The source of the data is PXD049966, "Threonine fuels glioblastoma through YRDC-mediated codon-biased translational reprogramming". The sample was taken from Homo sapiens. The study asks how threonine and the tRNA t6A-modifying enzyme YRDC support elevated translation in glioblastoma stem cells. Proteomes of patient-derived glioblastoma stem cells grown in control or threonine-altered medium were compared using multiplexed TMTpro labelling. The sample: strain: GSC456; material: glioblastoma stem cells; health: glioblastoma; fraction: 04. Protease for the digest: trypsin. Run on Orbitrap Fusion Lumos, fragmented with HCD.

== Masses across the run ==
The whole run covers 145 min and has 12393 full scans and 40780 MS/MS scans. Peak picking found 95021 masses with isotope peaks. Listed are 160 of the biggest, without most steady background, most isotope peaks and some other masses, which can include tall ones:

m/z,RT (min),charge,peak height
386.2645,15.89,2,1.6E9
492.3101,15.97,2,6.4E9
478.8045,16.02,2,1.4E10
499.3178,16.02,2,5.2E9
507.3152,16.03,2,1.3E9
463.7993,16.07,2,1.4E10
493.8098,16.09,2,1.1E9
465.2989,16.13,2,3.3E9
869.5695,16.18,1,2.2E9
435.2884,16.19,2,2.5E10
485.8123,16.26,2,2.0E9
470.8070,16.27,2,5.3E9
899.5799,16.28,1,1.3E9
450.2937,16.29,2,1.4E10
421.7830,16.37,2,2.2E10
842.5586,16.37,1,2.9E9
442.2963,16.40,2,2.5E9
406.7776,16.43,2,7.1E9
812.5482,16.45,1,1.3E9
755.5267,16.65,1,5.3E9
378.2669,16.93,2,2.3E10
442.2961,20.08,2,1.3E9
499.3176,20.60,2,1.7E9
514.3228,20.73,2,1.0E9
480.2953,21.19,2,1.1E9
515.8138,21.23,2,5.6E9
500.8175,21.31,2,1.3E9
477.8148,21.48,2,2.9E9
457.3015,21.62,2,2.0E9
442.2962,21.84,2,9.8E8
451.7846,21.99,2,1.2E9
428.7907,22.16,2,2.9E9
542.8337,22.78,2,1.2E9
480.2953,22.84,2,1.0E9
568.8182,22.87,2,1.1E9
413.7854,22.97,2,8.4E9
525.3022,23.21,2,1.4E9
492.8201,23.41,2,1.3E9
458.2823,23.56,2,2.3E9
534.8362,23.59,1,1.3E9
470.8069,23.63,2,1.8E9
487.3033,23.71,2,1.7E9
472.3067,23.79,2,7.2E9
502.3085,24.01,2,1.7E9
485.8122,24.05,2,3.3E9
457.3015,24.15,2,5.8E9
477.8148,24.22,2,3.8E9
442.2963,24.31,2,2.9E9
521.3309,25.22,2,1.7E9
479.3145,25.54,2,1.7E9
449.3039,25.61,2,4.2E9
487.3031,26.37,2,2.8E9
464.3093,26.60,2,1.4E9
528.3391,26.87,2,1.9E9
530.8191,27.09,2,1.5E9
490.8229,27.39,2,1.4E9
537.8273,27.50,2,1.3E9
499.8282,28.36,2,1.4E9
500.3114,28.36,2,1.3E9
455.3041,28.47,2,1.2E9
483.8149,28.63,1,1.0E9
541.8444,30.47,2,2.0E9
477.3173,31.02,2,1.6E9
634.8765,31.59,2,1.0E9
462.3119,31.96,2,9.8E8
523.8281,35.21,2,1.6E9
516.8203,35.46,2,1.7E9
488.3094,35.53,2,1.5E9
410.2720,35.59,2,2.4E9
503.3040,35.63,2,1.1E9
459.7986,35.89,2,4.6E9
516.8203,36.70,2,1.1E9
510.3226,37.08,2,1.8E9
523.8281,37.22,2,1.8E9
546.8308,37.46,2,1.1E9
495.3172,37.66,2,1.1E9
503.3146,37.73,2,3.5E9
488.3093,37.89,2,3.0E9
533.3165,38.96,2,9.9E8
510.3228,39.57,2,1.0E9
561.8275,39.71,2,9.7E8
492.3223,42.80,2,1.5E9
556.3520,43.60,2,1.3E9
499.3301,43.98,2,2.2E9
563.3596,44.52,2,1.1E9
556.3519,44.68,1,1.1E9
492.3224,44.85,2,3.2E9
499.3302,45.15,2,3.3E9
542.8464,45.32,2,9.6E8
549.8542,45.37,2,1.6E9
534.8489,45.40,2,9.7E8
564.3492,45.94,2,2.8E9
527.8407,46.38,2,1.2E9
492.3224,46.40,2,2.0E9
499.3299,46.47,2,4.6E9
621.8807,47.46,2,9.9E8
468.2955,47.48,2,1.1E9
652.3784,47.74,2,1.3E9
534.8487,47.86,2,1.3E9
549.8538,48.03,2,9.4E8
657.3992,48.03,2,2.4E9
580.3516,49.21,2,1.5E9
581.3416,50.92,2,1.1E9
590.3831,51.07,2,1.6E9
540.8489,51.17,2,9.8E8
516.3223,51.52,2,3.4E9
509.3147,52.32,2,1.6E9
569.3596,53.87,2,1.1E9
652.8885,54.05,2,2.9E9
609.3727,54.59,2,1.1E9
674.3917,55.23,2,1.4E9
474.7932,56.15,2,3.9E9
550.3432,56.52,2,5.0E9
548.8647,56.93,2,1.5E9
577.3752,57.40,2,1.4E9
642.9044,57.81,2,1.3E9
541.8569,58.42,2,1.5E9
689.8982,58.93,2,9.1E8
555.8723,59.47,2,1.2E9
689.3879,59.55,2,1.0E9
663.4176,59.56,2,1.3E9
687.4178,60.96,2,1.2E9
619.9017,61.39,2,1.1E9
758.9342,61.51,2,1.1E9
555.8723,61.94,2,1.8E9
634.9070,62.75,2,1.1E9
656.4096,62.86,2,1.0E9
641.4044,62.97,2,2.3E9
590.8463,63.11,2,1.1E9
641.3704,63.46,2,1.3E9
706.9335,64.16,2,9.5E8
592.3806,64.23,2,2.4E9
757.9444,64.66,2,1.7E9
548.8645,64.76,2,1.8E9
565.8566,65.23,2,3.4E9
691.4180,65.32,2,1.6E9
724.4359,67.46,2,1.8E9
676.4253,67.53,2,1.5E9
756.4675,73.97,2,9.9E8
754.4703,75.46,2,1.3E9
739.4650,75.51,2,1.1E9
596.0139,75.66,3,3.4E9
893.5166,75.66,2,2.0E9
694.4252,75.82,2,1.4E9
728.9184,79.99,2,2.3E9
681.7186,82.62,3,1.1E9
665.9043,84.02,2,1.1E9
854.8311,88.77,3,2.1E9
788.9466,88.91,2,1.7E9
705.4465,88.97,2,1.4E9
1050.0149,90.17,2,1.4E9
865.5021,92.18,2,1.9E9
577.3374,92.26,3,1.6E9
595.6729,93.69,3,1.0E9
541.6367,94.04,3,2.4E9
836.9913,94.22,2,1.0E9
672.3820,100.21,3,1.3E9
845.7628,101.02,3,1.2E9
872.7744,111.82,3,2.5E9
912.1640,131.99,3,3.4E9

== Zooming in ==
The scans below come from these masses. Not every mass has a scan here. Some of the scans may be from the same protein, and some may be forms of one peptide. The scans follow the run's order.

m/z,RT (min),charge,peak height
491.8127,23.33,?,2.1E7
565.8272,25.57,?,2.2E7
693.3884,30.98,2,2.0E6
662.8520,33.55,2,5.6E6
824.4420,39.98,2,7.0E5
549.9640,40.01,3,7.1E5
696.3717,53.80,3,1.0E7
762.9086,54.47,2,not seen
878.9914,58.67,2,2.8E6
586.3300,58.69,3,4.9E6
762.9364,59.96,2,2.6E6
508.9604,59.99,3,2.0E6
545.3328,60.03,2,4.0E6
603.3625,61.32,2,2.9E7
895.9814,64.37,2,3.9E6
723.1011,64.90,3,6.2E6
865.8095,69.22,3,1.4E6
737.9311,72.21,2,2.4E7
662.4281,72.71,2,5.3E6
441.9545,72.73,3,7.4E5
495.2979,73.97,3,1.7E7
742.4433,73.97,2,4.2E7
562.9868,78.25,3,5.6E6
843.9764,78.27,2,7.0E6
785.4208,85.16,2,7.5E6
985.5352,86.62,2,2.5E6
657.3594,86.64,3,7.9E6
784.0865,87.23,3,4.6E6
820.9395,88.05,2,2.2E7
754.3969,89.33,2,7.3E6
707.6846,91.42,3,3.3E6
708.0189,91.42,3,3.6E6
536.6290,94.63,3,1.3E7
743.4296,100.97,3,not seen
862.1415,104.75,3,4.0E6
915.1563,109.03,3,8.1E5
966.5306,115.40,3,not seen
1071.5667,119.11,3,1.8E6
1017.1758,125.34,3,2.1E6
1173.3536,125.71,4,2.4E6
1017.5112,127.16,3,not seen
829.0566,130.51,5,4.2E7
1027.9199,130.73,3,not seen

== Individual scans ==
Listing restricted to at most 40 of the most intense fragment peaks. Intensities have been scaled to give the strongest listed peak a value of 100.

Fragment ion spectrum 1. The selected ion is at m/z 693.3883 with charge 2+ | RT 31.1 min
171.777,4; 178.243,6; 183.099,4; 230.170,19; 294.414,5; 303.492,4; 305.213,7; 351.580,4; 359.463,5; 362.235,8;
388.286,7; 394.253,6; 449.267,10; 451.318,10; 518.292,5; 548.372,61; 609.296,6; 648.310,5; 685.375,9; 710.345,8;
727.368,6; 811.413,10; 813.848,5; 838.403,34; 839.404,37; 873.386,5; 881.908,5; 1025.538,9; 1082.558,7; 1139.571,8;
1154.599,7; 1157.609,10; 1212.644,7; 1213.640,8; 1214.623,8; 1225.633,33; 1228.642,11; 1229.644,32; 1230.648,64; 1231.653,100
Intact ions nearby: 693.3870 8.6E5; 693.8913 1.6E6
Annotation: {"305.213": "whole tag", "362.235": "b1", "449.267": "b2", "451.318": "y1", "548.372": "y2", "609.296": "b3", "710.345": "b4", "838.403": "b5"}
Leading candidate: [TMTpro]-GSC[Carbamidomethyl]TQPK[TMTpro] (confidence 98%)
Source protein: Lysine-specific demethylase 3A (KDM3A, Q9Y4C1)

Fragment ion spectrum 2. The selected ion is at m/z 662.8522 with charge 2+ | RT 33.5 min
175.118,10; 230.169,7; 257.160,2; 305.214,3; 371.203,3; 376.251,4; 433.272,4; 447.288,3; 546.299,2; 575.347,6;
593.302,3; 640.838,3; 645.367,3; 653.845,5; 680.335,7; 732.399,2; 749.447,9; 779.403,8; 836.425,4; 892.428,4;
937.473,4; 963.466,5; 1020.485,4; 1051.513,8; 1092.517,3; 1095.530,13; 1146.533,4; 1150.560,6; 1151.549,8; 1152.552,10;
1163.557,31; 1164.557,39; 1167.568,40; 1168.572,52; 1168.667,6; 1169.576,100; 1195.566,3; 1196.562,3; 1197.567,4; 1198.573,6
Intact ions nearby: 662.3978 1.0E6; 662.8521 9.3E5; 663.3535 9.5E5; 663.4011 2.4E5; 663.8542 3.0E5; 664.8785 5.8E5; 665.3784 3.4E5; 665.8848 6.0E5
Annotation: {"175.118": "y1", "257.160": "y2-NH3", "305.214": "whole tag", "371.203": "y3-NH3", "433.272": "b2", "546.299": "y5", "593.302": "b3", "645.367": "y6", "653.845": "precursor-H2O++", "680.335": "b4", "732.399": "y7", "779.403": "b5", "836.425": "b6", "892.428": "y8", "937.473": "b7", "963.466": "y9", "1051.513": "b8"}
Leading candidate: [TMTpro]-GAC[Carbamidomethyl]SVGTNVR (confidence 99%)
Source protein: Tubulin-specific chaperone D (TBCD, Q9BTW9)

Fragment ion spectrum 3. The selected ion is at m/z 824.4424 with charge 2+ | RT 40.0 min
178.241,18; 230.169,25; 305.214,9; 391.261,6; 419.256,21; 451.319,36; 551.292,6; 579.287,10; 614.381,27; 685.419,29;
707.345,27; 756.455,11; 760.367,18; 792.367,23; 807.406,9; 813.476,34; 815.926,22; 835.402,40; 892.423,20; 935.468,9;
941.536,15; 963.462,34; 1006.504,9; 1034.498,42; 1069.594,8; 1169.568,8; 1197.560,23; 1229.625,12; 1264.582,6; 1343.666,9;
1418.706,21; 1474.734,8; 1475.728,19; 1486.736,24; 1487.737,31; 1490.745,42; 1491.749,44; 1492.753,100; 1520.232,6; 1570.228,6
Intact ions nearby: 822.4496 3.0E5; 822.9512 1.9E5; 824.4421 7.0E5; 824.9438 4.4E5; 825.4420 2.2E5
Annotation: {"305.214": "whole tag", "391.261": "a1", "419.256": "b1", "451.319": "y1", "551.292": "a2", "579.287": "b2", "614.381": "y2", "685.419": "y3", "707.345": "b3", "756.455": "y4", "807.406": "a4", "813.476": "y5", "815.926": "precursor-NH3++", "835.402": "b4", "892.423": "b5", "935.468": "a6", "941.536": "y6", "963.462": "b6", "1006.504": "a7", "1034.498": "b7", "1069.594": "y7", "1169.568": "a8", "1197.560": "b8", "1229.625": "y8"}
Leading candidate: [TMTpro]-NC[Carbamidomethyl]QQGAAYK[TMTpro] (confidence 99%)
Source protein: Lysine-specific demethylase 3A (KDM3A, Q9Y4C1)

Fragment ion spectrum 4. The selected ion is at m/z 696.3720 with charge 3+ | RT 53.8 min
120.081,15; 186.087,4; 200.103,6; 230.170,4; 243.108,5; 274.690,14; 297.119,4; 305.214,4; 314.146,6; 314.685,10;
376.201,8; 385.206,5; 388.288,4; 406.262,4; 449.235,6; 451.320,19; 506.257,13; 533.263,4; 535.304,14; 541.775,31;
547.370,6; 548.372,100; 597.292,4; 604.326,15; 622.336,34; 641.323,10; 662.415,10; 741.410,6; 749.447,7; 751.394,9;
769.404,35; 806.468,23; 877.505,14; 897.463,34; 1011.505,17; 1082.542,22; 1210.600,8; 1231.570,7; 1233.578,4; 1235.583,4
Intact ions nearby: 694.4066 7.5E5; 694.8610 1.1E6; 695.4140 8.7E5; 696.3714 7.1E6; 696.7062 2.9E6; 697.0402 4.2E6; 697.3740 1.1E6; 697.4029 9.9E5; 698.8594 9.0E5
Annotation: {"120.081": "immonium F", "186.087": "internal NA", "200.103": "internal AQ", "243.108": "internal QN", "274.690": "y2++", "305.214": "whole tag", "314.146": "internal QNA", "406.262": "b1", "451.320": "y1", "535.304": "b2", "548.372": "y2", "604.326": "b3-H2O", "622.336": "b3", "662.415": "y3", "741.410": "a4", "749.447": "y4", "751.394": "b4-H2O", "769.404": "b4", "806.468": "y5", "877.505": "y6", "897.463": "b5", "1011.505": "b6", "1082.542": "b7", "1210.600": "b8"}
Leading candidate: [TMTpro]-TESFQNAQAGSNPK[TMTpro] (confidence 99%)
Source protein: A-kinase anchor protein 1, mitochondrial (AKAP1, Q92667)

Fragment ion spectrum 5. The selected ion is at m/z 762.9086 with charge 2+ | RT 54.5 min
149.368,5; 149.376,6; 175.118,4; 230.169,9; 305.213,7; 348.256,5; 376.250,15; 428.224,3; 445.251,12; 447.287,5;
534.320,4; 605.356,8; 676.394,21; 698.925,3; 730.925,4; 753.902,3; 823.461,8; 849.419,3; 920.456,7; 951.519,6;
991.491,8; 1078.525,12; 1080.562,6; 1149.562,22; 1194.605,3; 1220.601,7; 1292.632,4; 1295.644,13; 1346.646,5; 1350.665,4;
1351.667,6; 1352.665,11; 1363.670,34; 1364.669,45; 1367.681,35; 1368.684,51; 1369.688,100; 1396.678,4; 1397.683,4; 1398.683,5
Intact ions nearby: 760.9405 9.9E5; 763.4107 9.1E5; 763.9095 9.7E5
Annotation: {"175.118": "y1", "305.213": "whole tag", "348.256": "a1", "376.250": "b1", "428.224": "y4-NH3", "445.251": "y4", "447.287": "b2", "534.320": "b3", "605.356": "b4", "676.394": "b5", "753.902": "precursor-H2O++", "823.461": "b6", "849.419": "y7", "920.456": "y8", "951.519": "b7", "991.491": "y9", "1078.525": "y10", "1080.562": "b8", "1149.562": "y11", "1194.605": "b9"}
Leading candidate: [TMTpro]-AASAAFQENVGR (confidence 99%)
Source protein: Tubulin-specific chaperone D (TBCD, Q9BTW9)

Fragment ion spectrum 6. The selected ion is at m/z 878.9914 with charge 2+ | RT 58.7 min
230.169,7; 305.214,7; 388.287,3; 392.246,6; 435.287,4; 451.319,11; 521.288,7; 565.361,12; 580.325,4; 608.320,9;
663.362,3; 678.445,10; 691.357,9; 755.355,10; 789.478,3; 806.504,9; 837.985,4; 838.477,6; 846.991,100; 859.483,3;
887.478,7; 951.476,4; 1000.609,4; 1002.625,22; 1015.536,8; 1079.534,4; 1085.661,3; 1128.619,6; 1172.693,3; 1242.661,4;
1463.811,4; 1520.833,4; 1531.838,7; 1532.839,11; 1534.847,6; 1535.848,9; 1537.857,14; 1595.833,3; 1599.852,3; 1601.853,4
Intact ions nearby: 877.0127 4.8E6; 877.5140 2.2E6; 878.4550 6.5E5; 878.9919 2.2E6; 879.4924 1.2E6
Annotation: {"305.214": "whole tag", "392.246": "b1", "451.319": "y1", "521.288": "b2", "565.361": "y2", "580.325": "a3", "608.320": "b3", "678.445": "y3", "691.357": "b4-CH4SO", "755.355": "b4", "789.478": "y4-NH3", "806.504": "y4", "846.991": "precursor-CH4SO++", "887.478": "b6-CH4SO", "951.476": "b6", "1002.625": "y6", "1015.536": "b7-CH4SO", "1079.534": "b7", "1085.661": "y7-CH4SO", "1128.619": "b8-CH4SO", "1172.693": "y8-CH4SO", "1242.661": "b9-CH4SO"}
Leading candidate: [TMTpro]-SESM[Oxidation]PVQLNK[TMTpro] (confidence 99%)
Source protein: TBC1 domain family member 5 (TBC1D5, Q92609)

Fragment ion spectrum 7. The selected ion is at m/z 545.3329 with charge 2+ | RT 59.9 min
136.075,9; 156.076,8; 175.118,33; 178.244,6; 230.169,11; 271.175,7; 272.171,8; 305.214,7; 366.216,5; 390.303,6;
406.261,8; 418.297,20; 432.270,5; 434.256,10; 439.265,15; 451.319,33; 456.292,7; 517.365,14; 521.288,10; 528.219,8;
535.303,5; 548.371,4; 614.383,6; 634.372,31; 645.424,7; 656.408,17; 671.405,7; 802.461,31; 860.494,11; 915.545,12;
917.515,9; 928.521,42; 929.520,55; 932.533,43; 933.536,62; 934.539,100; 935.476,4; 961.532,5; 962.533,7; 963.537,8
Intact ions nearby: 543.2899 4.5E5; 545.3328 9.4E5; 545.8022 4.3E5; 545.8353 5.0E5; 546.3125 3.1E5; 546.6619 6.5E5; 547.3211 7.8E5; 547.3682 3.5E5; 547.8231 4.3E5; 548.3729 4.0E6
Annotation: {"175.118": "y1", "271.175": "y2-NH3", "305.214": "whole tag", "406.261": "a1", "434.256": "b1", "439.265": "y4-NH3", "456.292": "y4", "521.288": "b2", "634.372": "b3", "656.408": "y6", "802.461": "b5", "915.545": "b6"}
Leading candidate: [TMTpro]-ESLPALR (confidence 90%)
Source protein: Dynamin-2 (DNM2, P50570)

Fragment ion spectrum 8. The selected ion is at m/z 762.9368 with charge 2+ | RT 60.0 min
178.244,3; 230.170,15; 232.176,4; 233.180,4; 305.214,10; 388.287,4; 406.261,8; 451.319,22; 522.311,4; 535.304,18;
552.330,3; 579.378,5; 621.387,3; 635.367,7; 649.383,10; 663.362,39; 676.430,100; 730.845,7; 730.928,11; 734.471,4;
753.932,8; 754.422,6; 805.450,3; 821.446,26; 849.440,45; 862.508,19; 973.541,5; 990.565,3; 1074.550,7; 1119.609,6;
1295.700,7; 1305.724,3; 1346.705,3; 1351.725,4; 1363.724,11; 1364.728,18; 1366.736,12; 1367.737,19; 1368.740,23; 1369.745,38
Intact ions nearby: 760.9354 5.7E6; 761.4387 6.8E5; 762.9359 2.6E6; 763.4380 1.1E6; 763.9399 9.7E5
Annotation: {"305.214": "whole tag", "406.261": "b1", "451.319": "y1", "535.304": "b2", "579.378": "y2", "635.367": "a3", "663.362": "b3", "676.430": "y3", "753.932": "precursor-H2O++", "754.422": "precursor-NH3++", "821.446": "a4", "849.440": "b4", "862.508": "y4", "973.541": "y5-NH3", "990.565": "y5", "1074.550": "b6", "1119.609": "y6"}
Leading candidate: [TMTpro]-TEQWPQK[TMTpro] (confidence 99%)
Source protein: Mediator of RNA polymerase II transcription subunit 25 (MED25, Q71SY5)

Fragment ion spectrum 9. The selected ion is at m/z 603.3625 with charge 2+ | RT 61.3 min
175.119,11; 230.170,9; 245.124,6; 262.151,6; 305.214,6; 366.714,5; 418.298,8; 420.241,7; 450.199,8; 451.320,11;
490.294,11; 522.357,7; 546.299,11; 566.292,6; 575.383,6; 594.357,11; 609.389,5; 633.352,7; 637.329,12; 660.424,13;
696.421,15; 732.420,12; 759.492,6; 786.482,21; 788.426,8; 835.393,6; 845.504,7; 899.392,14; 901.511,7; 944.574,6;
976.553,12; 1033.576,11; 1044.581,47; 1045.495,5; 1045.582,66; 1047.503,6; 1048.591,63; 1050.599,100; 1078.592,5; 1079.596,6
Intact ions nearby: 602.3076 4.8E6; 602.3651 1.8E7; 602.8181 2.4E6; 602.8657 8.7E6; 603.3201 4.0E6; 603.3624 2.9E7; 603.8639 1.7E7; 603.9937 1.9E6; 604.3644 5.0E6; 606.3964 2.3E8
Annotation: {"175.119": "y1", "245.124": "y2-NH3", "262.151": "y2", "305.214": "whole tag", "420.241": "b1", "594.357": "precursor-H2O++", "633.352": "b4", "732.420": "b5", "786.482": "y8", "845.504": "b6", "944.574": "b7"}
Leading candidate: [TMTpro]-DAAAVLVSR (confidence 99%)
Source protein: Tubulin-specific chaperone D (TBCD, Q9BTW9)

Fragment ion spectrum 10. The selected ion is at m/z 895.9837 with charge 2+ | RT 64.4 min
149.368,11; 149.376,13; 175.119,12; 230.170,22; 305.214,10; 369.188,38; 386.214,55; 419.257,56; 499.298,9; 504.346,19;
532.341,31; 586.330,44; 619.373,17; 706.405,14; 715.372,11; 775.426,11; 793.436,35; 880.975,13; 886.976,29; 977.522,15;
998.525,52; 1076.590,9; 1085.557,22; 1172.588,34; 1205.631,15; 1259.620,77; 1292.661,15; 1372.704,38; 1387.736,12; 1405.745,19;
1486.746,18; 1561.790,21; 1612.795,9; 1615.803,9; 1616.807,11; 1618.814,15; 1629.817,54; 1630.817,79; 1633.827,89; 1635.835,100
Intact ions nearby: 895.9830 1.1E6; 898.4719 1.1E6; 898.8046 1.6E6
Annotation: {"175.119": "y1", "305.214": "whole tag", "369.188": "y4-NH3", "386.214": "y4", "419.257": "b1", "499.298": "y5", "504.346": "a2", "532.341": "b2", "586.330": "y6", "619.373": "b3", "706.405": "b4", "715.372": "y7", "775.426": "b5-H2O", "793.436": "b5", "886.976": "precursor-H2O++", "977.522": "b7", "998.525": "y10", "1076.590": "b8", "1085.557": "y11", "1172.588": "y12", "1205.631": "b9", "1259.620": "y13", "1292.661": "b10", "1372.704": "y14", "1387.736": "b11-H2O", "1405.745": "b11"}
Leading candidate: [TMTpro]-NISSSPSVESLPGGR (confidence 99%)
Source protein: TBC1 domain family member 5 (TBC1D5, Q92609)

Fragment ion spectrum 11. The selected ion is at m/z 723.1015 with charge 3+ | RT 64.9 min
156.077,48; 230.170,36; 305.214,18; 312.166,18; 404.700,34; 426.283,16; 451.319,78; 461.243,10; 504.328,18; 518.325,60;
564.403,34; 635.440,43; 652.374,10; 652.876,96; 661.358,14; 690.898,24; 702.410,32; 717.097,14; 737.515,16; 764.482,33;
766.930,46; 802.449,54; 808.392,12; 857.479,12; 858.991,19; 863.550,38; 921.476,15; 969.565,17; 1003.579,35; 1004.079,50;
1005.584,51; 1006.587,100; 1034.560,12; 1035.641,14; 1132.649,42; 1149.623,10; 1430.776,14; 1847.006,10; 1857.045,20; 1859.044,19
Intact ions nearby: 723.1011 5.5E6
Annotation: {"305.214": "whole tag", "426.283": "b3++", "451.319": "y1", "518.325": "b5++", "564.403": "y2", "635.440": "y3", "652.876": "b8++", "702.410": "b9++", "717.097": "precursor-H2O+++", "737.515": "b1", "764.482": "y4", "766.930": "b10++", "802.449": "b11++", "858.991": "b12++", "863.550": "y5", "1035.641": "b5", "1132.649": "y8", "1430.776": "y12"}
Leading candidate: [TMTpro]-K[TMTpro]GGPSPGDVEAIK[TMTpro] (confidence 99%)
Source protein: U2 small nuclear ribonucleoprotein A' (SNRPA1, P09661)

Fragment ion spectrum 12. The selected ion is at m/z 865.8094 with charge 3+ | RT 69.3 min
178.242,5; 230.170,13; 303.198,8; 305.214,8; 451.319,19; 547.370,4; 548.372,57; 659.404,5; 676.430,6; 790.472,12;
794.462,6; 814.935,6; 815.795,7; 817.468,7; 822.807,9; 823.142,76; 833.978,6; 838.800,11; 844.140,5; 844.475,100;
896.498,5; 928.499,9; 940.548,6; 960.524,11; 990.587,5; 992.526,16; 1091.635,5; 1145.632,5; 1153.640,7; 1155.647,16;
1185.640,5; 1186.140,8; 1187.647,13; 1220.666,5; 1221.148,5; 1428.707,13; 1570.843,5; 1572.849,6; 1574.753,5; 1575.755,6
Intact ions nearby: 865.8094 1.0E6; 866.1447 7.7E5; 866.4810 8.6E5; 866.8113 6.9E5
Annotation: {"305.214": "whole tag", "451.319": "y1", "548.372": "y2", "659.404": "y3-NH3", "676.430": "y3", "790.472": "y4", "844.475": "precursor-CH4SO+++", "990.587": "y6", "1091.635": "y7"}
Leading candidate: [TMTpro]-M[Oxidation]AEM[Oxidation]RPPLIETSINQPK[TMTpro] (confidence 90%)
Source protein: Erbin (ERBIN, Q96RT1)

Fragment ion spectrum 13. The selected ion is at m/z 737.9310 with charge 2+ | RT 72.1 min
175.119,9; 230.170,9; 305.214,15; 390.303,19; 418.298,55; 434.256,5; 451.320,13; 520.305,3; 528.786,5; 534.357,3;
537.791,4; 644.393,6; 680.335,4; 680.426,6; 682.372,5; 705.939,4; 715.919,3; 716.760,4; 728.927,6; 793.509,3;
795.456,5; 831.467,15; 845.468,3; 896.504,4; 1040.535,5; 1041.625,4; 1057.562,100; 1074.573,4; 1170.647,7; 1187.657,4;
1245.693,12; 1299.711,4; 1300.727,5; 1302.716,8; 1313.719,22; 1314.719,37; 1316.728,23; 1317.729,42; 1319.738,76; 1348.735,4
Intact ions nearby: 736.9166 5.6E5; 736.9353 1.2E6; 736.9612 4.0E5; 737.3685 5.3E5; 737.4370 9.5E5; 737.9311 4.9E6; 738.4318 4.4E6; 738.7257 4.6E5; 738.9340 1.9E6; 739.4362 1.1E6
Annotation: {"175.119": "y1", "305.214": "whole tag", "390.303": "a1", "418.298": "b1", "644.393": "b3", "728.927": "precursor-H2O++", "831.467": "y7", "845.468": "b5", "1040.535": "y9-NH3", "1057.562": "y9", "1074.573": "b7", "1187.657": "b8"}
Leading candidate: [TMTpro]-LPESNQTLLR (confidence 99%)
Source protein: Tubulin-specific chaperone D (TBCD, Q9BTW9)

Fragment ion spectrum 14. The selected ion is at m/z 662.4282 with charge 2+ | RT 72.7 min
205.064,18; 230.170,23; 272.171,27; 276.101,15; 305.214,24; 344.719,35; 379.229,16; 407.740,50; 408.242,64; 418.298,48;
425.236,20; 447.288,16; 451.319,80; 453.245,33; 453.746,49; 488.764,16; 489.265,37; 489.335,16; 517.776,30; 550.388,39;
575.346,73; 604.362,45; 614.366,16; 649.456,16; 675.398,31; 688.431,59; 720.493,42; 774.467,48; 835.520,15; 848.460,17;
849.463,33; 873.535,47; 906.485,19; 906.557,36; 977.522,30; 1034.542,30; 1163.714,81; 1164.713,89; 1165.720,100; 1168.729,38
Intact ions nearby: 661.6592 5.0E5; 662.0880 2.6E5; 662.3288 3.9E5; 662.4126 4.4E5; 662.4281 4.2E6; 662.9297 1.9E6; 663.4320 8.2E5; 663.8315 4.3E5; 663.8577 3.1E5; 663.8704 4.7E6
Annotation: {"305.214": "whole tag", "418.298": "b1", "451.319": "y1", "489.335": "b2", "550.388": "y2", "604.362": "b3", "649.456": "y3", "675.398": "b4", "720.493": "y4", "774.467": "b5", "835.520": "y5", "873.535": "b6", "906.557": "y6"}
Leading candidate: [TMTpro]-LADAVVK[TMTpro] (confidence 99%)
Source protein: MICOS complex subunit MIC10 (MICOS10, Q5TGZ0)

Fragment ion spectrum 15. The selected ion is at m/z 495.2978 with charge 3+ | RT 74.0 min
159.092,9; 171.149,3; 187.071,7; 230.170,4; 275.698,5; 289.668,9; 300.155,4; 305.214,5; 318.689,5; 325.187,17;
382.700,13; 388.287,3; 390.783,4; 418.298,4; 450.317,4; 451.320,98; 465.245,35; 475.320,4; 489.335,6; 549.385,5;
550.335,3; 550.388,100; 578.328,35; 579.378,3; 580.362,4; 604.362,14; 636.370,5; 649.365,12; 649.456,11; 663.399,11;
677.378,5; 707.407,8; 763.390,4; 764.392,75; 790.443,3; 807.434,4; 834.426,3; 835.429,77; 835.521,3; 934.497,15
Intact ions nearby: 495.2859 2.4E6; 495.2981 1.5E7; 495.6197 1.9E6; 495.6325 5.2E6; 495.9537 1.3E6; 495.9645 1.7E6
Compared with scan 14, this peptide measures about 160.03 Da heavier. Shared peaks include that scan's y1, y2, y3 and y5. Shifted by that mass: that scan's b1 to 578.328 (b2 here), b2 to 649.365 (b3 here), b3 to 764.392 (b4 here), b4 to 835.429 (b5 here), b5 to 934.497 (b6 here).
Annotation: {"187.071": "internal AD", "275.698": "y2++", "300.155": "internal LAD", "305.214": "whole tag", "451.320": "y1", "465.245": "b1", "550.335": "a2", "550.388": "y2", "578.328": "b2", "649.365": "b3", "649.456": "y3", "764.392": "b4", "807.434": "a5", "835.429": "b5", "835.521": "y5", "934.497": "b6"}
Leading candidate: [TMTpro]-C[Carbamidomethyl]LADAVVK[TMTpro] (confidence 99%)
Source protein: MICOS complex subunit MIC10 (MICOS10, Q5TGZ0)

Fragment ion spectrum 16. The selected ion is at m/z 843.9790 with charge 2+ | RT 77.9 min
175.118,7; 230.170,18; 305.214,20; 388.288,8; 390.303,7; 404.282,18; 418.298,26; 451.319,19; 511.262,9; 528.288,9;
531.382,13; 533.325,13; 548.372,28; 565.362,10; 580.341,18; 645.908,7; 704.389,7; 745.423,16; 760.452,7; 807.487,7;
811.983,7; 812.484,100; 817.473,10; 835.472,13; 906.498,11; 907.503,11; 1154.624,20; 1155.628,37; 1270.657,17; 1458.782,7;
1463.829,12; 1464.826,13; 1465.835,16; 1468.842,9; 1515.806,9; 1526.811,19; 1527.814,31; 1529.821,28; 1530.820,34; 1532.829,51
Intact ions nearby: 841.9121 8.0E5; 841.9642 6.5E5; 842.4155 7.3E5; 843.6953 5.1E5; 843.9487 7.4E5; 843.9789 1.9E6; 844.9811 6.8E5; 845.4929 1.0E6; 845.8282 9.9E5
Annotation: {"175.118": "y1", "305.214": "whole tag", "390.303": "a1", "418.298": "b1", "511.262": "y5-NH3", "528.288": "y5", "533.325": "b2", "704.389": "b4", "817.473": "b5", "1154.624": "y11"}
Leading candidate: [TMTpro]-LDGNLLTQPGQAR (confidence 99%)
Source protein: Tubulin-specific chaperone D (TBCD, Q9BTW9)

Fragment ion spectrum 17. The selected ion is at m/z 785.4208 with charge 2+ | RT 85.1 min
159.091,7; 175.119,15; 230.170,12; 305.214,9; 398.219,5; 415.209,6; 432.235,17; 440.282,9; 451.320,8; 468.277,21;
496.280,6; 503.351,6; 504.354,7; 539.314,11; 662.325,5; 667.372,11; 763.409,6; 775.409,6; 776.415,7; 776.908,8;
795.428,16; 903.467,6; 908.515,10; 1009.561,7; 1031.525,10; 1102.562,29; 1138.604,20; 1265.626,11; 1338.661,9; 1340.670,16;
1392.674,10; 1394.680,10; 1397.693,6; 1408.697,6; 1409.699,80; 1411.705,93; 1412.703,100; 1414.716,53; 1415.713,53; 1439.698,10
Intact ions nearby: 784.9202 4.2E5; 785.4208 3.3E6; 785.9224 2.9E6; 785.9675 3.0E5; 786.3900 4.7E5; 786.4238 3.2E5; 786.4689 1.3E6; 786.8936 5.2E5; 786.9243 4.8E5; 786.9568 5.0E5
Annotation: {"159.091": "immonium W", "175.119": "y1", "305.214": "whole tag", "415.209": "y3-NH3", "432.235": "y3", "440.282": "a1", "468.277": "b1", "539.314": "b2", "662.325": "y5", "667.372": "b3", "775.409": "y6", "776.415": "precursor-H2O++", "776.908": "precursor-NH3++", "795.428": "b4", "903.467": "y7", "908.515": "b5", "1009.561": "b6", "1031.525": "y8", "1102.562": "y9", "1138.604": "b7"}
Leading candidate: [TMTpro]-YAQQLTEWAR (confidence 99%)
Source protein: Protein kinase C and casein kinase substrate in neurons protein 2 (PACSIN2, Q9UNF0)

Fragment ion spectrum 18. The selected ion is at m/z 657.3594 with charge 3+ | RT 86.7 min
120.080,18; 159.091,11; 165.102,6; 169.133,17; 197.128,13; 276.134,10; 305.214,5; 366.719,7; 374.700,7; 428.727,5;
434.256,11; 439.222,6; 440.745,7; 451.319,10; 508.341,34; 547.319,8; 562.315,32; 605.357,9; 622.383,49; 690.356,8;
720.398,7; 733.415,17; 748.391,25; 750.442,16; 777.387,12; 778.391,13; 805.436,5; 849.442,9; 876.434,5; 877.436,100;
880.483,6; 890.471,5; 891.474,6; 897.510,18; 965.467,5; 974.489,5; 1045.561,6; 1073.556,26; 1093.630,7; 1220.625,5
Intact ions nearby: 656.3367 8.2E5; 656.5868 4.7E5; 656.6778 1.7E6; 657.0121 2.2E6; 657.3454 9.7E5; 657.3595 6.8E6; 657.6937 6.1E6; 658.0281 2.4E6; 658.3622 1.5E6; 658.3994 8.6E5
Annotation: {"120.080": "immonium F", "159.091": "immonium W", "169.133": "internal PV-CO", "197.128": "internal PV", "276.134": "internal FQ", "305.214": "whole tag", "434.256": "b1", "440.745": "y5-NH3++", "451.319": "y1", "508.341": "y2", "547.319": "y7++", "562.315": "b2", "605.357": "y3-NH3", "622.383": "y3", "720.398": "a3", "733.415": "y4-NH3", "748.391": "b3", "750.442": "y4", "849.442": "a4", "877.436": "b4", "880.483": "y5-NH3", "897.510": "y5", "974.489": "b5", "1045.561": "a6", "1073.556": "b6", "1093.630": "y7", "1220.625": "b7"}
Leading candidate: [TMTpro]-EQWEPVFQNGK[TMTpro] (confidence 99%)
Source protein: Protein FRG1 (FRG1, Q14331)

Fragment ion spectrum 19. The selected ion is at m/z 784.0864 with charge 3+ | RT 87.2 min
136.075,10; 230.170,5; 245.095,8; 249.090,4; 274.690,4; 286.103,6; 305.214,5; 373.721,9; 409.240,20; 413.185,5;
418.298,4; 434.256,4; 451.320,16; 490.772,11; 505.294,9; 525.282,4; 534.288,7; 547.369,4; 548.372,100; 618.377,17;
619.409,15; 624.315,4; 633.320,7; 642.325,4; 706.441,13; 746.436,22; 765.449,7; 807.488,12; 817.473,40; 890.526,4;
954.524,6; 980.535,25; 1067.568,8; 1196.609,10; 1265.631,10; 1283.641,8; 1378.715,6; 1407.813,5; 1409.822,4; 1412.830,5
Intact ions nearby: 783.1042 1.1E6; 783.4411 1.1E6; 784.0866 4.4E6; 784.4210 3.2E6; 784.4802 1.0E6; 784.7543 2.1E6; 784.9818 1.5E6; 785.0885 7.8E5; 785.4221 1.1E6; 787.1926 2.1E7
Annotation: {"136.075": "immonium Y", "249.090": "internal M[Oxidation]T", "274.690": "y2++", "305.214": "whole tag", "434.256": "b1", "451.320": "y1", "505.294": "b2", "548.372": "y2", "618.377": "b3", "619.409": "y3", "706.441": "y4", "746.436": "b4", "807.488": "y5", "817.473": "b5", "890.526": "y6-CH4SO", "954.524": "y6", "980.535": "b6", "1067.568": "b7", "1196.609": "b8", "1265.631": "b9-H2O", "1283.641": "b9", "1378.715": "b10-H2O"}
Leading candidate: [TMTpro]-EAIQAYSESLM[Oxidation]TSAPK[TMTpro] (confidence 99%)
Source protein: Isoform 1 of Scavenger receptor class B member 1 (SCARB1, Q8WTV0-2) (or a close relative)

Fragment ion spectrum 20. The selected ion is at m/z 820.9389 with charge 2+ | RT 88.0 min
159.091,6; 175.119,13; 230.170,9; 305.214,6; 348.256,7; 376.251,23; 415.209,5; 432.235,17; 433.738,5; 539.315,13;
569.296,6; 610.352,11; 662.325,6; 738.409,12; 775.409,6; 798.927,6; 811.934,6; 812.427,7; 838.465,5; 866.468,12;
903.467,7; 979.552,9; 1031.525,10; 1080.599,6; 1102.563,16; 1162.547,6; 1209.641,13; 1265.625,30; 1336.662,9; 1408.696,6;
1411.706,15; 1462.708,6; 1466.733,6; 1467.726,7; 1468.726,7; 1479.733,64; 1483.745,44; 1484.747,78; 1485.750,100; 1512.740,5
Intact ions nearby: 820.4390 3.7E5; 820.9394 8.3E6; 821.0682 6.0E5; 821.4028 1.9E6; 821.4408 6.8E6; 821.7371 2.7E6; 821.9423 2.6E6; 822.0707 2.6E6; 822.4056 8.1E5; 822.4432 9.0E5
Compared with scan 17, the neutral mass is about 71.04 Da heavier. Shared peaks include that scan's y1, y3, y5, y6, y7, y8 and y9. Shifted by that mass: that scan's b1 to 539.315 (b2 here), b2 to 610.352 (b3 here), b3 to 738.409 (b4 here), b4 to 866.468 (b5 here), b5 to 979.552 (b6 here).
Annotation: {"159.091": "immonium W", "175.119": "y1", "305.214": "whole tag", "348.256": "a1", "376.251": "b1", "415.209": "y3-NH3", "432.235": "y3", "539.315": "b2", "610.352": "b3", "662.325": "y5", "738.409": "b4", "775.409": "y6", "811.934": "precursor-H2O++", "812.427": "precursor-NH3++", "866.468": "b5", "903.467": "y7", "979.552": "b6", "1031.525": "y8", "1080.599": "b7", "1102.563": "y9", "1209.641": "b8", "1265.625": "y10"}
Leading candidate: [TMTpro]-AYAQQLTEWAR (confidence 99%)
Source protein: Protein kinase C and casein kinase substrate in neurons protein 2 (PACSIN2, Q9UNF0)

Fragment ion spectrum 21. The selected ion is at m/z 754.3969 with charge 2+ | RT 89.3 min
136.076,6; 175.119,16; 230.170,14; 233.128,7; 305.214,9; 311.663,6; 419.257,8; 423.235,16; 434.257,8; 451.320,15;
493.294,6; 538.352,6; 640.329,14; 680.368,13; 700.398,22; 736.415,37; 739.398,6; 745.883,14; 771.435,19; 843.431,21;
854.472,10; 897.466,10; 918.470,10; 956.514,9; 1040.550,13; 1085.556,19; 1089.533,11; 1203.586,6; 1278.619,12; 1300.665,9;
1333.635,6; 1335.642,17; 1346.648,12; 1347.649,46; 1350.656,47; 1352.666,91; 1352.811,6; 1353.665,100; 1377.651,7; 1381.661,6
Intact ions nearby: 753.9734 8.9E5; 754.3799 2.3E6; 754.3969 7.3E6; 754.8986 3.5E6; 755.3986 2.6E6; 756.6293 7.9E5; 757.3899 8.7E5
Annotation: {"136.076": "immonium Y", "175.119": "y1", "305.214": "whole tag", "419.257": "b1", "423.235": "y3", "680.368": "b3", "745.883": "precursor-NH3++", "843.431": "b4", "956.514": "b5", "1085.556": "b6", "1089.533": "y8"}
Leading candidate: [TMTpro]-NFNYIEFTR (confidence 99%)
Source protein: Myosin regulatory light chain 12A (MYL12A, P19105) (or a close relative)

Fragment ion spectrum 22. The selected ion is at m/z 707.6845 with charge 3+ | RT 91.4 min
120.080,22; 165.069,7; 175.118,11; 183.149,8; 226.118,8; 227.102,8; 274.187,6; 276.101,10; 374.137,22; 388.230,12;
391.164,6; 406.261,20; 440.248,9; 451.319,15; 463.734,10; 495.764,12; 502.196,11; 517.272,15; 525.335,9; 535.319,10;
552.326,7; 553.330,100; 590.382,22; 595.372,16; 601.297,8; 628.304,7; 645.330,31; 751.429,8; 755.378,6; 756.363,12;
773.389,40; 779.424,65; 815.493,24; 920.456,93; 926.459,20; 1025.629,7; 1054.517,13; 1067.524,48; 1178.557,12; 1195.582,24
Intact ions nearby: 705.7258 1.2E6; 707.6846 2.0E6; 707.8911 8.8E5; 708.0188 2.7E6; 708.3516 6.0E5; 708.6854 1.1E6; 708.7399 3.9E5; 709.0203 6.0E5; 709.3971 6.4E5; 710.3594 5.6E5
Annotation: {"120.080": "immonium F", "175.118": "y1", "227.102": "internal PE", "274.187": "y2", "276.101": "internal M[Oxidation]Q", "374.137": "internal PEM[Oxidation]", "388.230": "y3", "406.261": "b1", "502.196": "internal PEM[Oxidation]Q", "517.272": "y4", "525.335": "a2", "535.319": "b2-H2O", "553.330": "b2", "628.304": "y5-NH3", "645.330": "y5", "751.429": "a4", "755.378": "y6-H2O", "756.363": "y6-NH3", "773.389": "y6", "779.424": "b4", "920.456": "y7", "926.459": "b5", "1054.517": "b6", "1067.524": "y8", "1178.557": "y9-NH3", "1195.582": "y9"}
Leading candidate: [TMTpro]-TFPEM[Oxidation]QFFQQENVR (confidence 99%)
Source protein: TBC1 domain family member 5 (TBC1D5, Q92609)

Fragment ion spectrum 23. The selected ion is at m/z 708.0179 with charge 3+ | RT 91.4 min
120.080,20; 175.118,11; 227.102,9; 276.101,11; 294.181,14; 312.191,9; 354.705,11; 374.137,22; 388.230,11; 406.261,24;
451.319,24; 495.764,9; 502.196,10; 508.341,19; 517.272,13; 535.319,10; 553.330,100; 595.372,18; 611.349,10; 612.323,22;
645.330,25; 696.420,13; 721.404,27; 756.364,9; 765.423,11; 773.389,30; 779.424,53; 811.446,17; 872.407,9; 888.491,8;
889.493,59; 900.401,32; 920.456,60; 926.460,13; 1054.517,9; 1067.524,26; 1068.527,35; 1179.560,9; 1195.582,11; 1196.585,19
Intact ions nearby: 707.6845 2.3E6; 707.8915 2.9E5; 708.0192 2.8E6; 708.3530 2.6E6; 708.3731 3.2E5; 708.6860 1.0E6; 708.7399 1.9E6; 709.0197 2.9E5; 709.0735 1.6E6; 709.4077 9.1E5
Annotation: {"120.080": "immonium F", "175.118": "y1", "227.102": "internal PE", "276.101": "internal M[Oxidation]Q", "374.137": "internal PEM[Oxidation]", "388.230": "y3", "406.261": "b1", "502.196": "internal PEM[Oxidation]Q", "517.272": "y4", "535.319": "b2-H2O", "553.330": "b2", "645.330": "y5", "756.364": "y6-NH3", "773.389": "y6", "779.424": "b4", "920.456": "y7", "926.460": "b5", "1054.517": "b6", "1067.524": "y8", "1068.527": "y8 13C", "1195.582": "y9", "1196.585": "y9 13C"}
Leading candidate: [TMTpro]-TFPEM[Oxidation]QFFQQENVR picked at isotope +1 (confidence 99%)
Source protein: TBC1 domain family member 5 (TBC1D5, Q92609)

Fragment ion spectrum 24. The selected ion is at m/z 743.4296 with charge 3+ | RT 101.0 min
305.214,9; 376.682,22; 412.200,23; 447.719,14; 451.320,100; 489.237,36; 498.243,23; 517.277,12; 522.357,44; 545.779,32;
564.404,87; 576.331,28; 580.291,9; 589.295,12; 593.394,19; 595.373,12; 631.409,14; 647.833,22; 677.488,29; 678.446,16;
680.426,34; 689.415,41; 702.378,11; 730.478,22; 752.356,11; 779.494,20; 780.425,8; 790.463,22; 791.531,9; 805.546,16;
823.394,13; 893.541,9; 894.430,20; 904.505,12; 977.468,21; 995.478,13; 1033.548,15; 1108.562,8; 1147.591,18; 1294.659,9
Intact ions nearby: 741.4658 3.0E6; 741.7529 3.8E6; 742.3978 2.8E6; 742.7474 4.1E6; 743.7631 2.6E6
Annotation: {"305.214": "whole tag", "451.320": "y1", "564.404": "y2", "631.409": "b3", "678.446": "y3", "730.478": "b4", "791.531": "y4", "893.541": "b5"}
Leading candidate: [TMTpro]-VVQVYADTQEINLK[TMTpro] (confidence 99%)
Source protein: E3 ubiquitin-protein ligase TRIM33 (TRIM33, Q9UPN9)

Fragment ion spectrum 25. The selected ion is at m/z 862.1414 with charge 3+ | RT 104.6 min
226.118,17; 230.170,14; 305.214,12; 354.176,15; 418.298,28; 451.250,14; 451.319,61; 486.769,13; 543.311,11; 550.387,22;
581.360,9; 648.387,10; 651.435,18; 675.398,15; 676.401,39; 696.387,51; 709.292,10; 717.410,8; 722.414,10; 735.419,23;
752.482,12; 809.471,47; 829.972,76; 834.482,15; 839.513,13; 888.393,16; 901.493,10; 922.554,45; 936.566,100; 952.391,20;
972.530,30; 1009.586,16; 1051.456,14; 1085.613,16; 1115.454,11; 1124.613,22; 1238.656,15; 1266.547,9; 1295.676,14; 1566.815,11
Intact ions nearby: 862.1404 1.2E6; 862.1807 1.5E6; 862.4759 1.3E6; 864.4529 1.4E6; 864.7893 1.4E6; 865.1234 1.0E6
Annotation: {"226.118": "internal PQ", "305.214": "whole tag", "354.176": "internal PQQ", "418.298": "b1", "451.319": "y1", "550.387": "y2", "581.360": "b2", "651.435": "y3", "696.387": "b3", "752.482": "y4", "809.471": "b4", "839.513": "y5", "922.554": "b5", "936.566": "y6", "1009.586": "b6", "1124.613": "b7", "1238.656": "b8", "1295.676": "b9"}
Leading candidate: [TMTpro]-IYDILSDNGPQQPSTTVK[TMTpro] (confidence 99%)
Source protein: Erbin (ERBIN, Q96RT1)

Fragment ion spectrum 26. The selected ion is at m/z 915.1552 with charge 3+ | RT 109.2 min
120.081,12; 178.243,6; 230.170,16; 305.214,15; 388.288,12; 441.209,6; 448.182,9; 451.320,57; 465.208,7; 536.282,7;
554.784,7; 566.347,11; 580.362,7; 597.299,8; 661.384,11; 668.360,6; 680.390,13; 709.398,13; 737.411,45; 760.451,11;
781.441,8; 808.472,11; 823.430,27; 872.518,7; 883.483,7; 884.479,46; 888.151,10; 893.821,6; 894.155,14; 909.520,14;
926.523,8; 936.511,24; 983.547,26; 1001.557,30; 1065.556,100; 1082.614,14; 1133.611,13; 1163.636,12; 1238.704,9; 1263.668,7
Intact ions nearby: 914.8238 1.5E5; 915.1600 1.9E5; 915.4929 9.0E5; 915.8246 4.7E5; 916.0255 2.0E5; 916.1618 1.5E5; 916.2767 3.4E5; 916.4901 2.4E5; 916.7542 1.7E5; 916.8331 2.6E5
Annotation: {"120.081": "immonium F", "305.214": "whole tag", "448.182": "internal VM[Oxidation]NS", "451.320": "y1", "580.362": "y2", "661.384": "b3", "680.390": "y9++", "709.398": "y3", "760.451": "b4", "808.472": "y4", "893.821": "precursor-CH4SO+++", "894.155": "precursor-CH4SO+++ 13C", "909.520": "y5", "1133.611": "y7"}
Leading candidate: [TMTpro]-NIEVM[Oxidation]NSFELLSHTVEEK[TMTpro] (confidence 99%)
Source protein: COP9 signalosome complex subunit 6 (COPS6, Q7L5N1)

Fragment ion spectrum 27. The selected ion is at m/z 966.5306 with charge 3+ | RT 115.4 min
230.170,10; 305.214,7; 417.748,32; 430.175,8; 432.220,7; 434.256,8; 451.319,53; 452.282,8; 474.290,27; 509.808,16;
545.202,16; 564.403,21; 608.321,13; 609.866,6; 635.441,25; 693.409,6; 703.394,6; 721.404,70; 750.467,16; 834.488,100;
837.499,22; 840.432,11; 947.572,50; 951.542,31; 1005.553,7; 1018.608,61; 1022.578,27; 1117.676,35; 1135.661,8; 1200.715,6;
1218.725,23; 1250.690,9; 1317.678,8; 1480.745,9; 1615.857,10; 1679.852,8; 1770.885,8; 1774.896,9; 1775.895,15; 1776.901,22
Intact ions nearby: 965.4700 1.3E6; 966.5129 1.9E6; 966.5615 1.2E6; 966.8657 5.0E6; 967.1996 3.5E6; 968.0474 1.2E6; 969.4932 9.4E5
Annotation: {"305.214": "whole tag", "430.175": "internal PANM[Oxidation]", "434.256": "b1", "451.319": "y1", "545.202": "internal PANM[Oxidation]D", "564.403": "y2", "608.321": "b3", "635.441": "y3", "693.409": "a4", "703.394": "b4-H2O", "721.404": "b4", "750.467": "y4", "834.488": "b5", "837.499": "y5", "840.432": "y13++", "947.572": "b6", "951.542": "y6", "1005.553": "y7-NH3", "1018.608": "b7", "1022.578": "y7", "1117.676": "b8", "1135.661": "y8", "1200.715": "b9-H2O", "1218.725": "b9", "1250.690": "y9", "1615.857": "y13-CH4SO", "1679.852": "y13"}
Leading candidate: [TMTpro]-ESSLILAVTPANM[Oxidation]DLANSDALK[TMTpro] (confidence 99%)
Source protein: Dynamin-2 (DNM2, P50570)

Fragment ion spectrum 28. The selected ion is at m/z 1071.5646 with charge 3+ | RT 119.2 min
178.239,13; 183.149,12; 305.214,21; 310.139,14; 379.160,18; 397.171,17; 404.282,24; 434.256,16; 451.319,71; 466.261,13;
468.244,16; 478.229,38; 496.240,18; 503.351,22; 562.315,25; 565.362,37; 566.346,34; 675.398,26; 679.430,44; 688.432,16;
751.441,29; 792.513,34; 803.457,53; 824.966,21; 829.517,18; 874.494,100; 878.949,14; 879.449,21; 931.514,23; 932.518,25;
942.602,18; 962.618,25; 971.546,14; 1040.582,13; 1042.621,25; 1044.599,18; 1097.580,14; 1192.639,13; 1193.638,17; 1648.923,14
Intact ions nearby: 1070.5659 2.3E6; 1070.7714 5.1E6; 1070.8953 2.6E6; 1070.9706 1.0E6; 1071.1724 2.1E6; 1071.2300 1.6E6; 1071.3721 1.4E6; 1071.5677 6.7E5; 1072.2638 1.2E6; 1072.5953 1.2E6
Annotation: {"305.214": "whole tag", "404.282": "b1", "451.319": "y1", "503.351": "b2", "565.362": "y2", "688.432": "b4", "751.441": "y3", "931.514": "b6", "932.518": "b6 13C", "1044.599": "b7"}
Leading candidate: [TMTpro]-VVGQQDLM[Oxidation]INNPLSQDEGSLWNK[TMTpro] picked at isotope +3 (confidence 80%)
Source protein: TBC1 domain family member 5 (TBC1D5, Q92609), if the peptide is right

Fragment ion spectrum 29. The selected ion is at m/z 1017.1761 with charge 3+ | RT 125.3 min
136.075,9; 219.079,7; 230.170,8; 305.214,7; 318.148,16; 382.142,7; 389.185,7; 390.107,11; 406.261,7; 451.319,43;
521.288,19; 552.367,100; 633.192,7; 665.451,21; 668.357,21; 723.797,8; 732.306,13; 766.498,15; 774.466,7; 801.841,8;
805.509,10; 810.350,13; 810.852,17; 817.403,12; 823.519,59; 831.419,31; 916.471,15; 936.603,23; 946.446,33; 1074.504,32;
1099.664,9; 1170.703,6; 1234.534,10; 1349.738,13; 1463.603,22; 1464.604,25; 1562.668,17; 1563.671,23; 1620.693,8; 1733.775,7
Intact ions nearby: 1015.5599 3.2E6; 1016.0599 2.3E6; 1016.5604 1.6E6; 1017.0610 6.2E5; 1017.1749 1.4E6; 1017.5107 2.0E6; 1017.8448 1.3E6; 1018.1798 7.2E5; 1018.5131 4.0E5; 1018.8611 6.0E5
Annotation: {"136.075": "immonium Y", "219.079": "internal M[Oxidation]A", "305.214": "whole tag", "318.148": "internal GLM[Oxidation]", "382.142": "internal M[Oxidation]AY", "389.185": "internal GLM[Oxidation]A", "390.107": "internal C[Carbamidomethyl]ND", "406.261": "b1", "451.319": "y1", "521.288": "b2", "552.367": "y2", "665.451": "y3", "668.357": "b3", "766.498": "y4", "805.509": "y5-H2O", "823.519": "y5", "831.419": "b4", "936.603": "y6", "946.446": "b5", "1074.504": "b6", "1099.664": "y7", "1170.703": "y8", "1234.534": "b7", "1463.603": "b9", "1464.604": "b9 13C", "1562.668": "b10", "1563.671": "b10 13C"}
Leading candidate: [TMTpro]-TDFYDQC[Carbamidomethyl]NDVGLM[Oxidation]AYLGTITK[TMTpro] (confidence 99%)
Source protein: COP9 signalosome complex subunit 6 (COPS6, Q7L5N1)

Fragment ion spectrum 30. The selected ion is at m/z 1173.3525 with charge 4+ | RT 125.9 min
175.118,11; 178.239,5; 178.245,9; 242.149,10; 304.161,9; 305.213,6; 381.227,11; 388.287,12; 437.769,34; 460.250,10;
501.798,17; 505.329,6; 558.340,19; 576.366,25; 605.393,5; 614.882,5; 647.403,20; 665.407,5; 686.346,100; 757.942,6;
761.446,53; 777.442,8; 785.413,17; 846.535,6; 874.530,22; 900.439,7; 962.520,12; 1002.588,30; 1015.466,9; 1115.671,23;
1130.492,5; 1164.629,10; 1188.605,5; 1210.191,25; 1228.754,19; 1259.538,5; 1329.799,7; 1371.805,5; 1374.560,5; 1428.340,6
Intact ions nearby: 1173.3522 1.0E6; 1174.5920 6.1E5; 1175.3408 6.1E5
Annotation: {"175.118": "y1", "242.149": "internal LQ", "304.161": "y2", "305.213": "whole tag", "460.250": "y4", "505.329": "b2", "576.366": "b3", "647.403": "b4", "686.346": "y6", "761.446": "b5", "777.442": "internal SEQK[TMTpro]", "785.413": "y7", "846.535": "a6", "874.530": "b6", "900.439": "y8", "1002.588": "b7", "1015.466": "y9", "1115.671": "b8", "1130.492": "y10", "1210.191": "b17++", "1228.754": "b9", "1259.538": "y11", "1329.799": "b10", "1371.805": "b20++", "1374.560": "y12", "1428.340": "b21++"}
Leading candidate: [TMTpro]-SLAANLQLLTQGQSEQK[TMTpro]PLILTEDDDEDDDVPEGVER picked at isotope +1 (confidence 99%)
Source protein: Tubulin-specific chaperone D (TBCD, Q9BTW9)

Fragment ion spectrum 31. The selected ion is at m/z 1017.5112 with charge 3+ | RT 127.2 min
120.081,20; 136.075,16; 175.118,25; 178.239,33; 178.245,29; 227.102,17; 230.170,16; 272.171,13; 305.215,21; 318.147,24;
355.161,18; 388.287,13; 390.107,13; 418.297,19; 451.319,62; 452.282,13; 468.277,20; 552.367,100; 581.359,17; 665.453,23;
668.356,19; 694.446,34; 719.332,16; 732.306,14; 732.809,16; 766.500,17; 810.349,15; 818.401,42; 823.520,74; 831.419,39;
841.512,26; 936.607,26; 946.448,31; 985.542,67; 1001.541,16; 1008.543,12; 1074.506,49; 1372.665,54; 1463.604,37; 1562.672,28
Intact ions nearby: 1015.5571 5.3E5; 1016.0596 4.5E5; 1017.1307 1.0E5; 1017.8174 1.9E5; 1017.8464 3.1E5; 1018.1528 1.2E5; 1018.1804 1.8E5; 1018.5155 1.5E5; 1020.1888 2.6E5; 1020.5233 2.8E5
Annotation: {"120.081": "immonium F", "136.075": "immonium Y", "305.215": "whole tag", "318.147": "internal GLM[Oxidation]", "390.107": "internal C[Carbamidomethyl]ND", "451.319": "y1", "552.367": "y2", "665.453": "y3", "668.356": "b3", "766.500": "y4", "823.520": "y5", "831.419": "b4", "936.607": "y6", "946.448": "b5", "1074.506": "b6", "1463.604": "b9", "1562.672": "b10"}
Leading candidate: [TMTpro]-TDFYDQC[Carbamidomethyl]NDVGLM[Oxidation]AYLGTITK[TMTpro] picked at isotope +1 (confidence 99%)
Source protein: COP9 signalosome complex subunit 6 (COPS6, Q7L5N1)

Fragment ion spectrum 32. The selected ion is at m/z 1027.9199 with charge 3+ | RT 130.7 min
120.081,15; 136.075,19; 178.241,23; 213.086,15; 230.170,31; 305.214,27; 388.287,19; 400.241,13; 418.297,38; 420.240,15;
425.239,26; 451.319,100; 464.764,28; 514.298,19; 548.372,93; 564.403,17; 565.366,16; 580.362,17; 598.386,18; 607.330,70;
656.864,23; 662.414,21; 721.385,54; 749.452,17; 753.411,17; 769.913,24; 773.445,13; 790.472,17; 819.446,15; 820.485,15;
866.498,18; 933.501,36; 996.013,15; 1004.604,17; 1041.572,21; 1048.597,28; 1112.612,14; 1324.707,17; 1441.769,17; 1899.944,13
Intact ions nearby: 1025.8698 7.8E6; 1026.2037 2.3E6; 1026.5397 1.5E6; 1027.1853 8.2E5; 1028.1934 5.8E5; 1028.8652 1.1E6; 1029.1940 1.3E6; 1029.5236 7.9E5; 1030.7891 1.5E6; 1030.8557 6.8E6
Annotation: {"120.081": "immonium F", "305.214": "whole tag", "400.241": "b4++", "418.297": "b1", "425.239": "internal VEPV", "451.319": "y1", "464.764": "b5++", "514.298": "b6++", "548.372": "y2", "565.366": "b2", "607.330": "b8++", "656.864": "b9++", "662.414": "b3", "721.385": "b10++", "769.913": "b11++", "773.445": "y4-NH3", "790.472": "y4", "819.446": "b12++", "933.501": "b14++", "1004.604": "y6", "1441.769": "b10"}
Leading candidate: [TMTpro]-LFPHEVADVEPVLDLVTIQNPK[TMTpro] (confidence 99%)
Source protein: Tubulin-specific chaperone D (TBCD, Q9BTW9)

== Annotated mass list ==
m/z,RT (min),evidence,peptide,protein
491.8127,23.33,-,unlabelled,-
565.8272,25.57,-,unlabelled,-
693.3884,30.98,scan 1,[TMTpro]-GSC[Carbamidomethyl]TQPK[TMTpro],KDM3A
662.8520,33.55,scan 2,[TMTpro]-GAC[Carbamidomethyl]SVGTNVR,TBCD
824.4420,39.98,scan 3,[TMTpro]-NC[Carbamidomethyl]QQGAAYK[TMTpro],KDM3A
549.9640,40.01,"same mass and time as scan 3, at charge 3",[TMTpro]-NC[Carbamidomethyl]QQGAAYK[TMTpro],KDM3A
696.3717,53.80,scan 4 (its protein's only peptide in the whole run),[TMTpro]-TESFQNAQAGSNPK[TMTpro],AKAP1 (rests on one peptide)
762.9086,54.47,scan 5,[TMTpro]-AASAAFQENVGR,TBCD
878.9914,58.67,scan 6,[TMTpro]-SESM[Oxidation]PVQLNK[TMTpro],TBC1D5
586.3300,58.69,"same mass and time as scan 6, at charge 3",[TMTpro]-SESM[Oxidation]PVQLNK[TMTpro],TBC1D5
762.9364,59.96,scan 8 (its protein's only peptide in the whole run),[TMTpro]-TEQWPQK[TMTpro],MED25 (rests on one peptide)
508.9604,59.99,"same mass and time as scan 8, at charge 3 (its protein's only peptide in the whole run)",[TMTpro]-TEQWPQK[TMTpro],MED25 (rests on one peptide)
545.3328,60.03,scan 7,[TMTpro]-ESLPALR,DNM2
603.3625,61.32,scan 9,[TMTpro]-DAAAVLVSR,TBCD
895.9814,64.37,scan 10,[TMTpro]-NISSSPSVESLPGGR,TBC1D5
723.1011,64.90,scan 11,[TMTpro]-K[TMTpro]GGPSPGDVEAIK[TMTpro],SNRPA1
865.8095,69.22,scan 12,[TMTpro]-M[Oxidation]AEM[Oxidation]RPPLIETSINQPK[TMTpro],ERBIN
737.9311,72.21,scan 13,[TMTpro]-LPESNQTLLR,TBCD
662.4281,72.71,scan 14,[TMTpro]-LADAVVK[TMTpro],MICOS10
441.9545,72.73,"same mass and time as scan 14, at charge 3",[TMTpro]-LADAVVK[TMTpro],MICOS10
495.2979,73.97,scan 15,[TMTpro]-C[Carbamidomethyl]LADAVVK[TMTpro],MICOS10
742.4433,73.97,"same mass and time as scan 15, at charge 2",[TMTpro]-C[Carbamidomethyl]LADAVVK[TMTpro],MICOS10
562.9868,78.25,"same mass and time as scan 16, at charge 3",[TMTpro]-LDGNLLTQPGQAR,TBCD
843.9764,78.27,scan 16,[TMTpro]-LDGNLLTQPGQAR,TBCD
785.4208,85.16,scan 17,[TMTpro]-YAQQLTEWAR,PACSIN2
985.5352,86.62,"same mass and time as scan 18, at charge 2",[TMTpro]-EQWEPVFQNGK[TMTpro],FRG1
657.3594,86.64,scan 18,[TMTpro]-EQWEPVFQNGK[TMTpro],FRG1
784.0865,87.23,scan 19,[TMTpro]-EAIQAYSESLM[Oxidation]TSAPK[TMTpro],SCARB1 (or a close relative)
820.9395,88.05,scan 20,[TMTpro]-AYAQQLTEWAR,PACSIN2
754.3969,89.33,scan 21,[TMTpro]-NFNYIEFTR,MYL12A (or a close relative)
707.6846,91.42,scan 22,[TMTpro]-TFPEM[Oxidation]QFFQQENVR,TBC1D5
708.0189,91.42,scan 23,[TMTpro]-TFPEM[Oxidation]QFFQQENVR picked at isotope +1,TBC1D5
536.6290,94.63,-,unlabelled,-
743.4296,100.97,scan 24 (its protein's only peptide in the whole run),[TMTpro]-VVQVYADTQEINLK[TMTpro],TRIM33 (rests on one peptide)
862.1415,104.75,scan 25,[TMTpro]-IYDILSDNGPQQPSTTVK[TMTpro],ERBIN
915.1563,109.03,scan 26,[TMTpro]-NIEVM[Oxidation]NSFELLSHTVEEK[TMTpro],COPS6
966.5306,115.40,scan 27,[TMTpro]-ESSLILAVTPANM[Oxidation]DLANSDALK[TMTpro],DNM2
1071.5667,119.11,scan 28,[TMTpro]-VVGQQDLM[Oxidation]INNPLSQDEGSLWNK[TMTpro] picked at isotope +3 (uncertain),"TBC1D5, if the peptide is right"
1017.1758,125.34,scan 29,[TMTpro]-TDFYDQC[Carbamidomethyl]NDVGLM[Oxidation]AYLGTITK[TMTpro],COPS6
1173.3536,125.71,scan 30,[TMTpro]-SLAANLQLLTQGQSEQK[TMTpro]PLILTEDDDEDDDVPEGVER picked at isotope +1,TBCD
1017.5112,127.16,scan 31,[TMTpro]-TDFYDQC[Carbamidomethyl]NDVGLM[Oxidation]AYLGTITK[TMTpro] picked at isotope +1,COPS6
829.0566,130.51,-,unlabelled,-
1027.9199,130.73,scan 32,[TMTpro]-LFPHEVADVEPVLDLVTIQNPK[TMTpro],TBCD

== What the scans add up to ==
- Scans 1 and 3: 2 peptides of Lysine-specific demethylase 3A (KDM3A, Q9Y4C1). These scans cover residues 388-394 and 694-702 of its 1321 residues.
- Scans 2, 5, 9, 13, 16, 30 and 32: 7 peptides of Tubulin-specific chaperone D (TBCD, Q9BTW9). These scans cover residues 121-142, 170-182, 205-213, 285-294, 324-360, 455-464 and 509-520 of its 1192 residues.
- Scans 6, 10, 22 and 23: 3 peptides of TBC1 domain family member 5 (TBC1D5, Q92609). These scans cover residues 170-183, 520-529 and 535-549 of its 795 residues. Scan 28 may belong here too.
- Scans 7 and 27: 2 peptides of Dynamin-2 (DNM2, P50570). These scans cover residues 167-188 and 291-297 of its 870 residues.
- Scans 12 and 25: 2 peptides of Erbin (ERBIN, Q96RT1). These scans cover residues 609-625 and 883-900 of its 1412 residues.
- Scans 14 and 15: 2 peptides of MICOS complex subunit MIC10 (MICOS10, Q5TGZ0). These scans cover residues 13-20 of its 78 residues.
- Scans 17 and 20: 2 peptides of Protein kinase C and casein kinase substrate in neurons protein 2 (PACSIN2, Q9UNF0). These scans cover residues 54-64 of its 486 residues.
- Scans 26, 29 and 31: 2 peptides of COP9 signalosome complex subunit 6 (COPS6, Q7L5N1). These scans cover residues 80-97 and 277-297 of its 327 residues.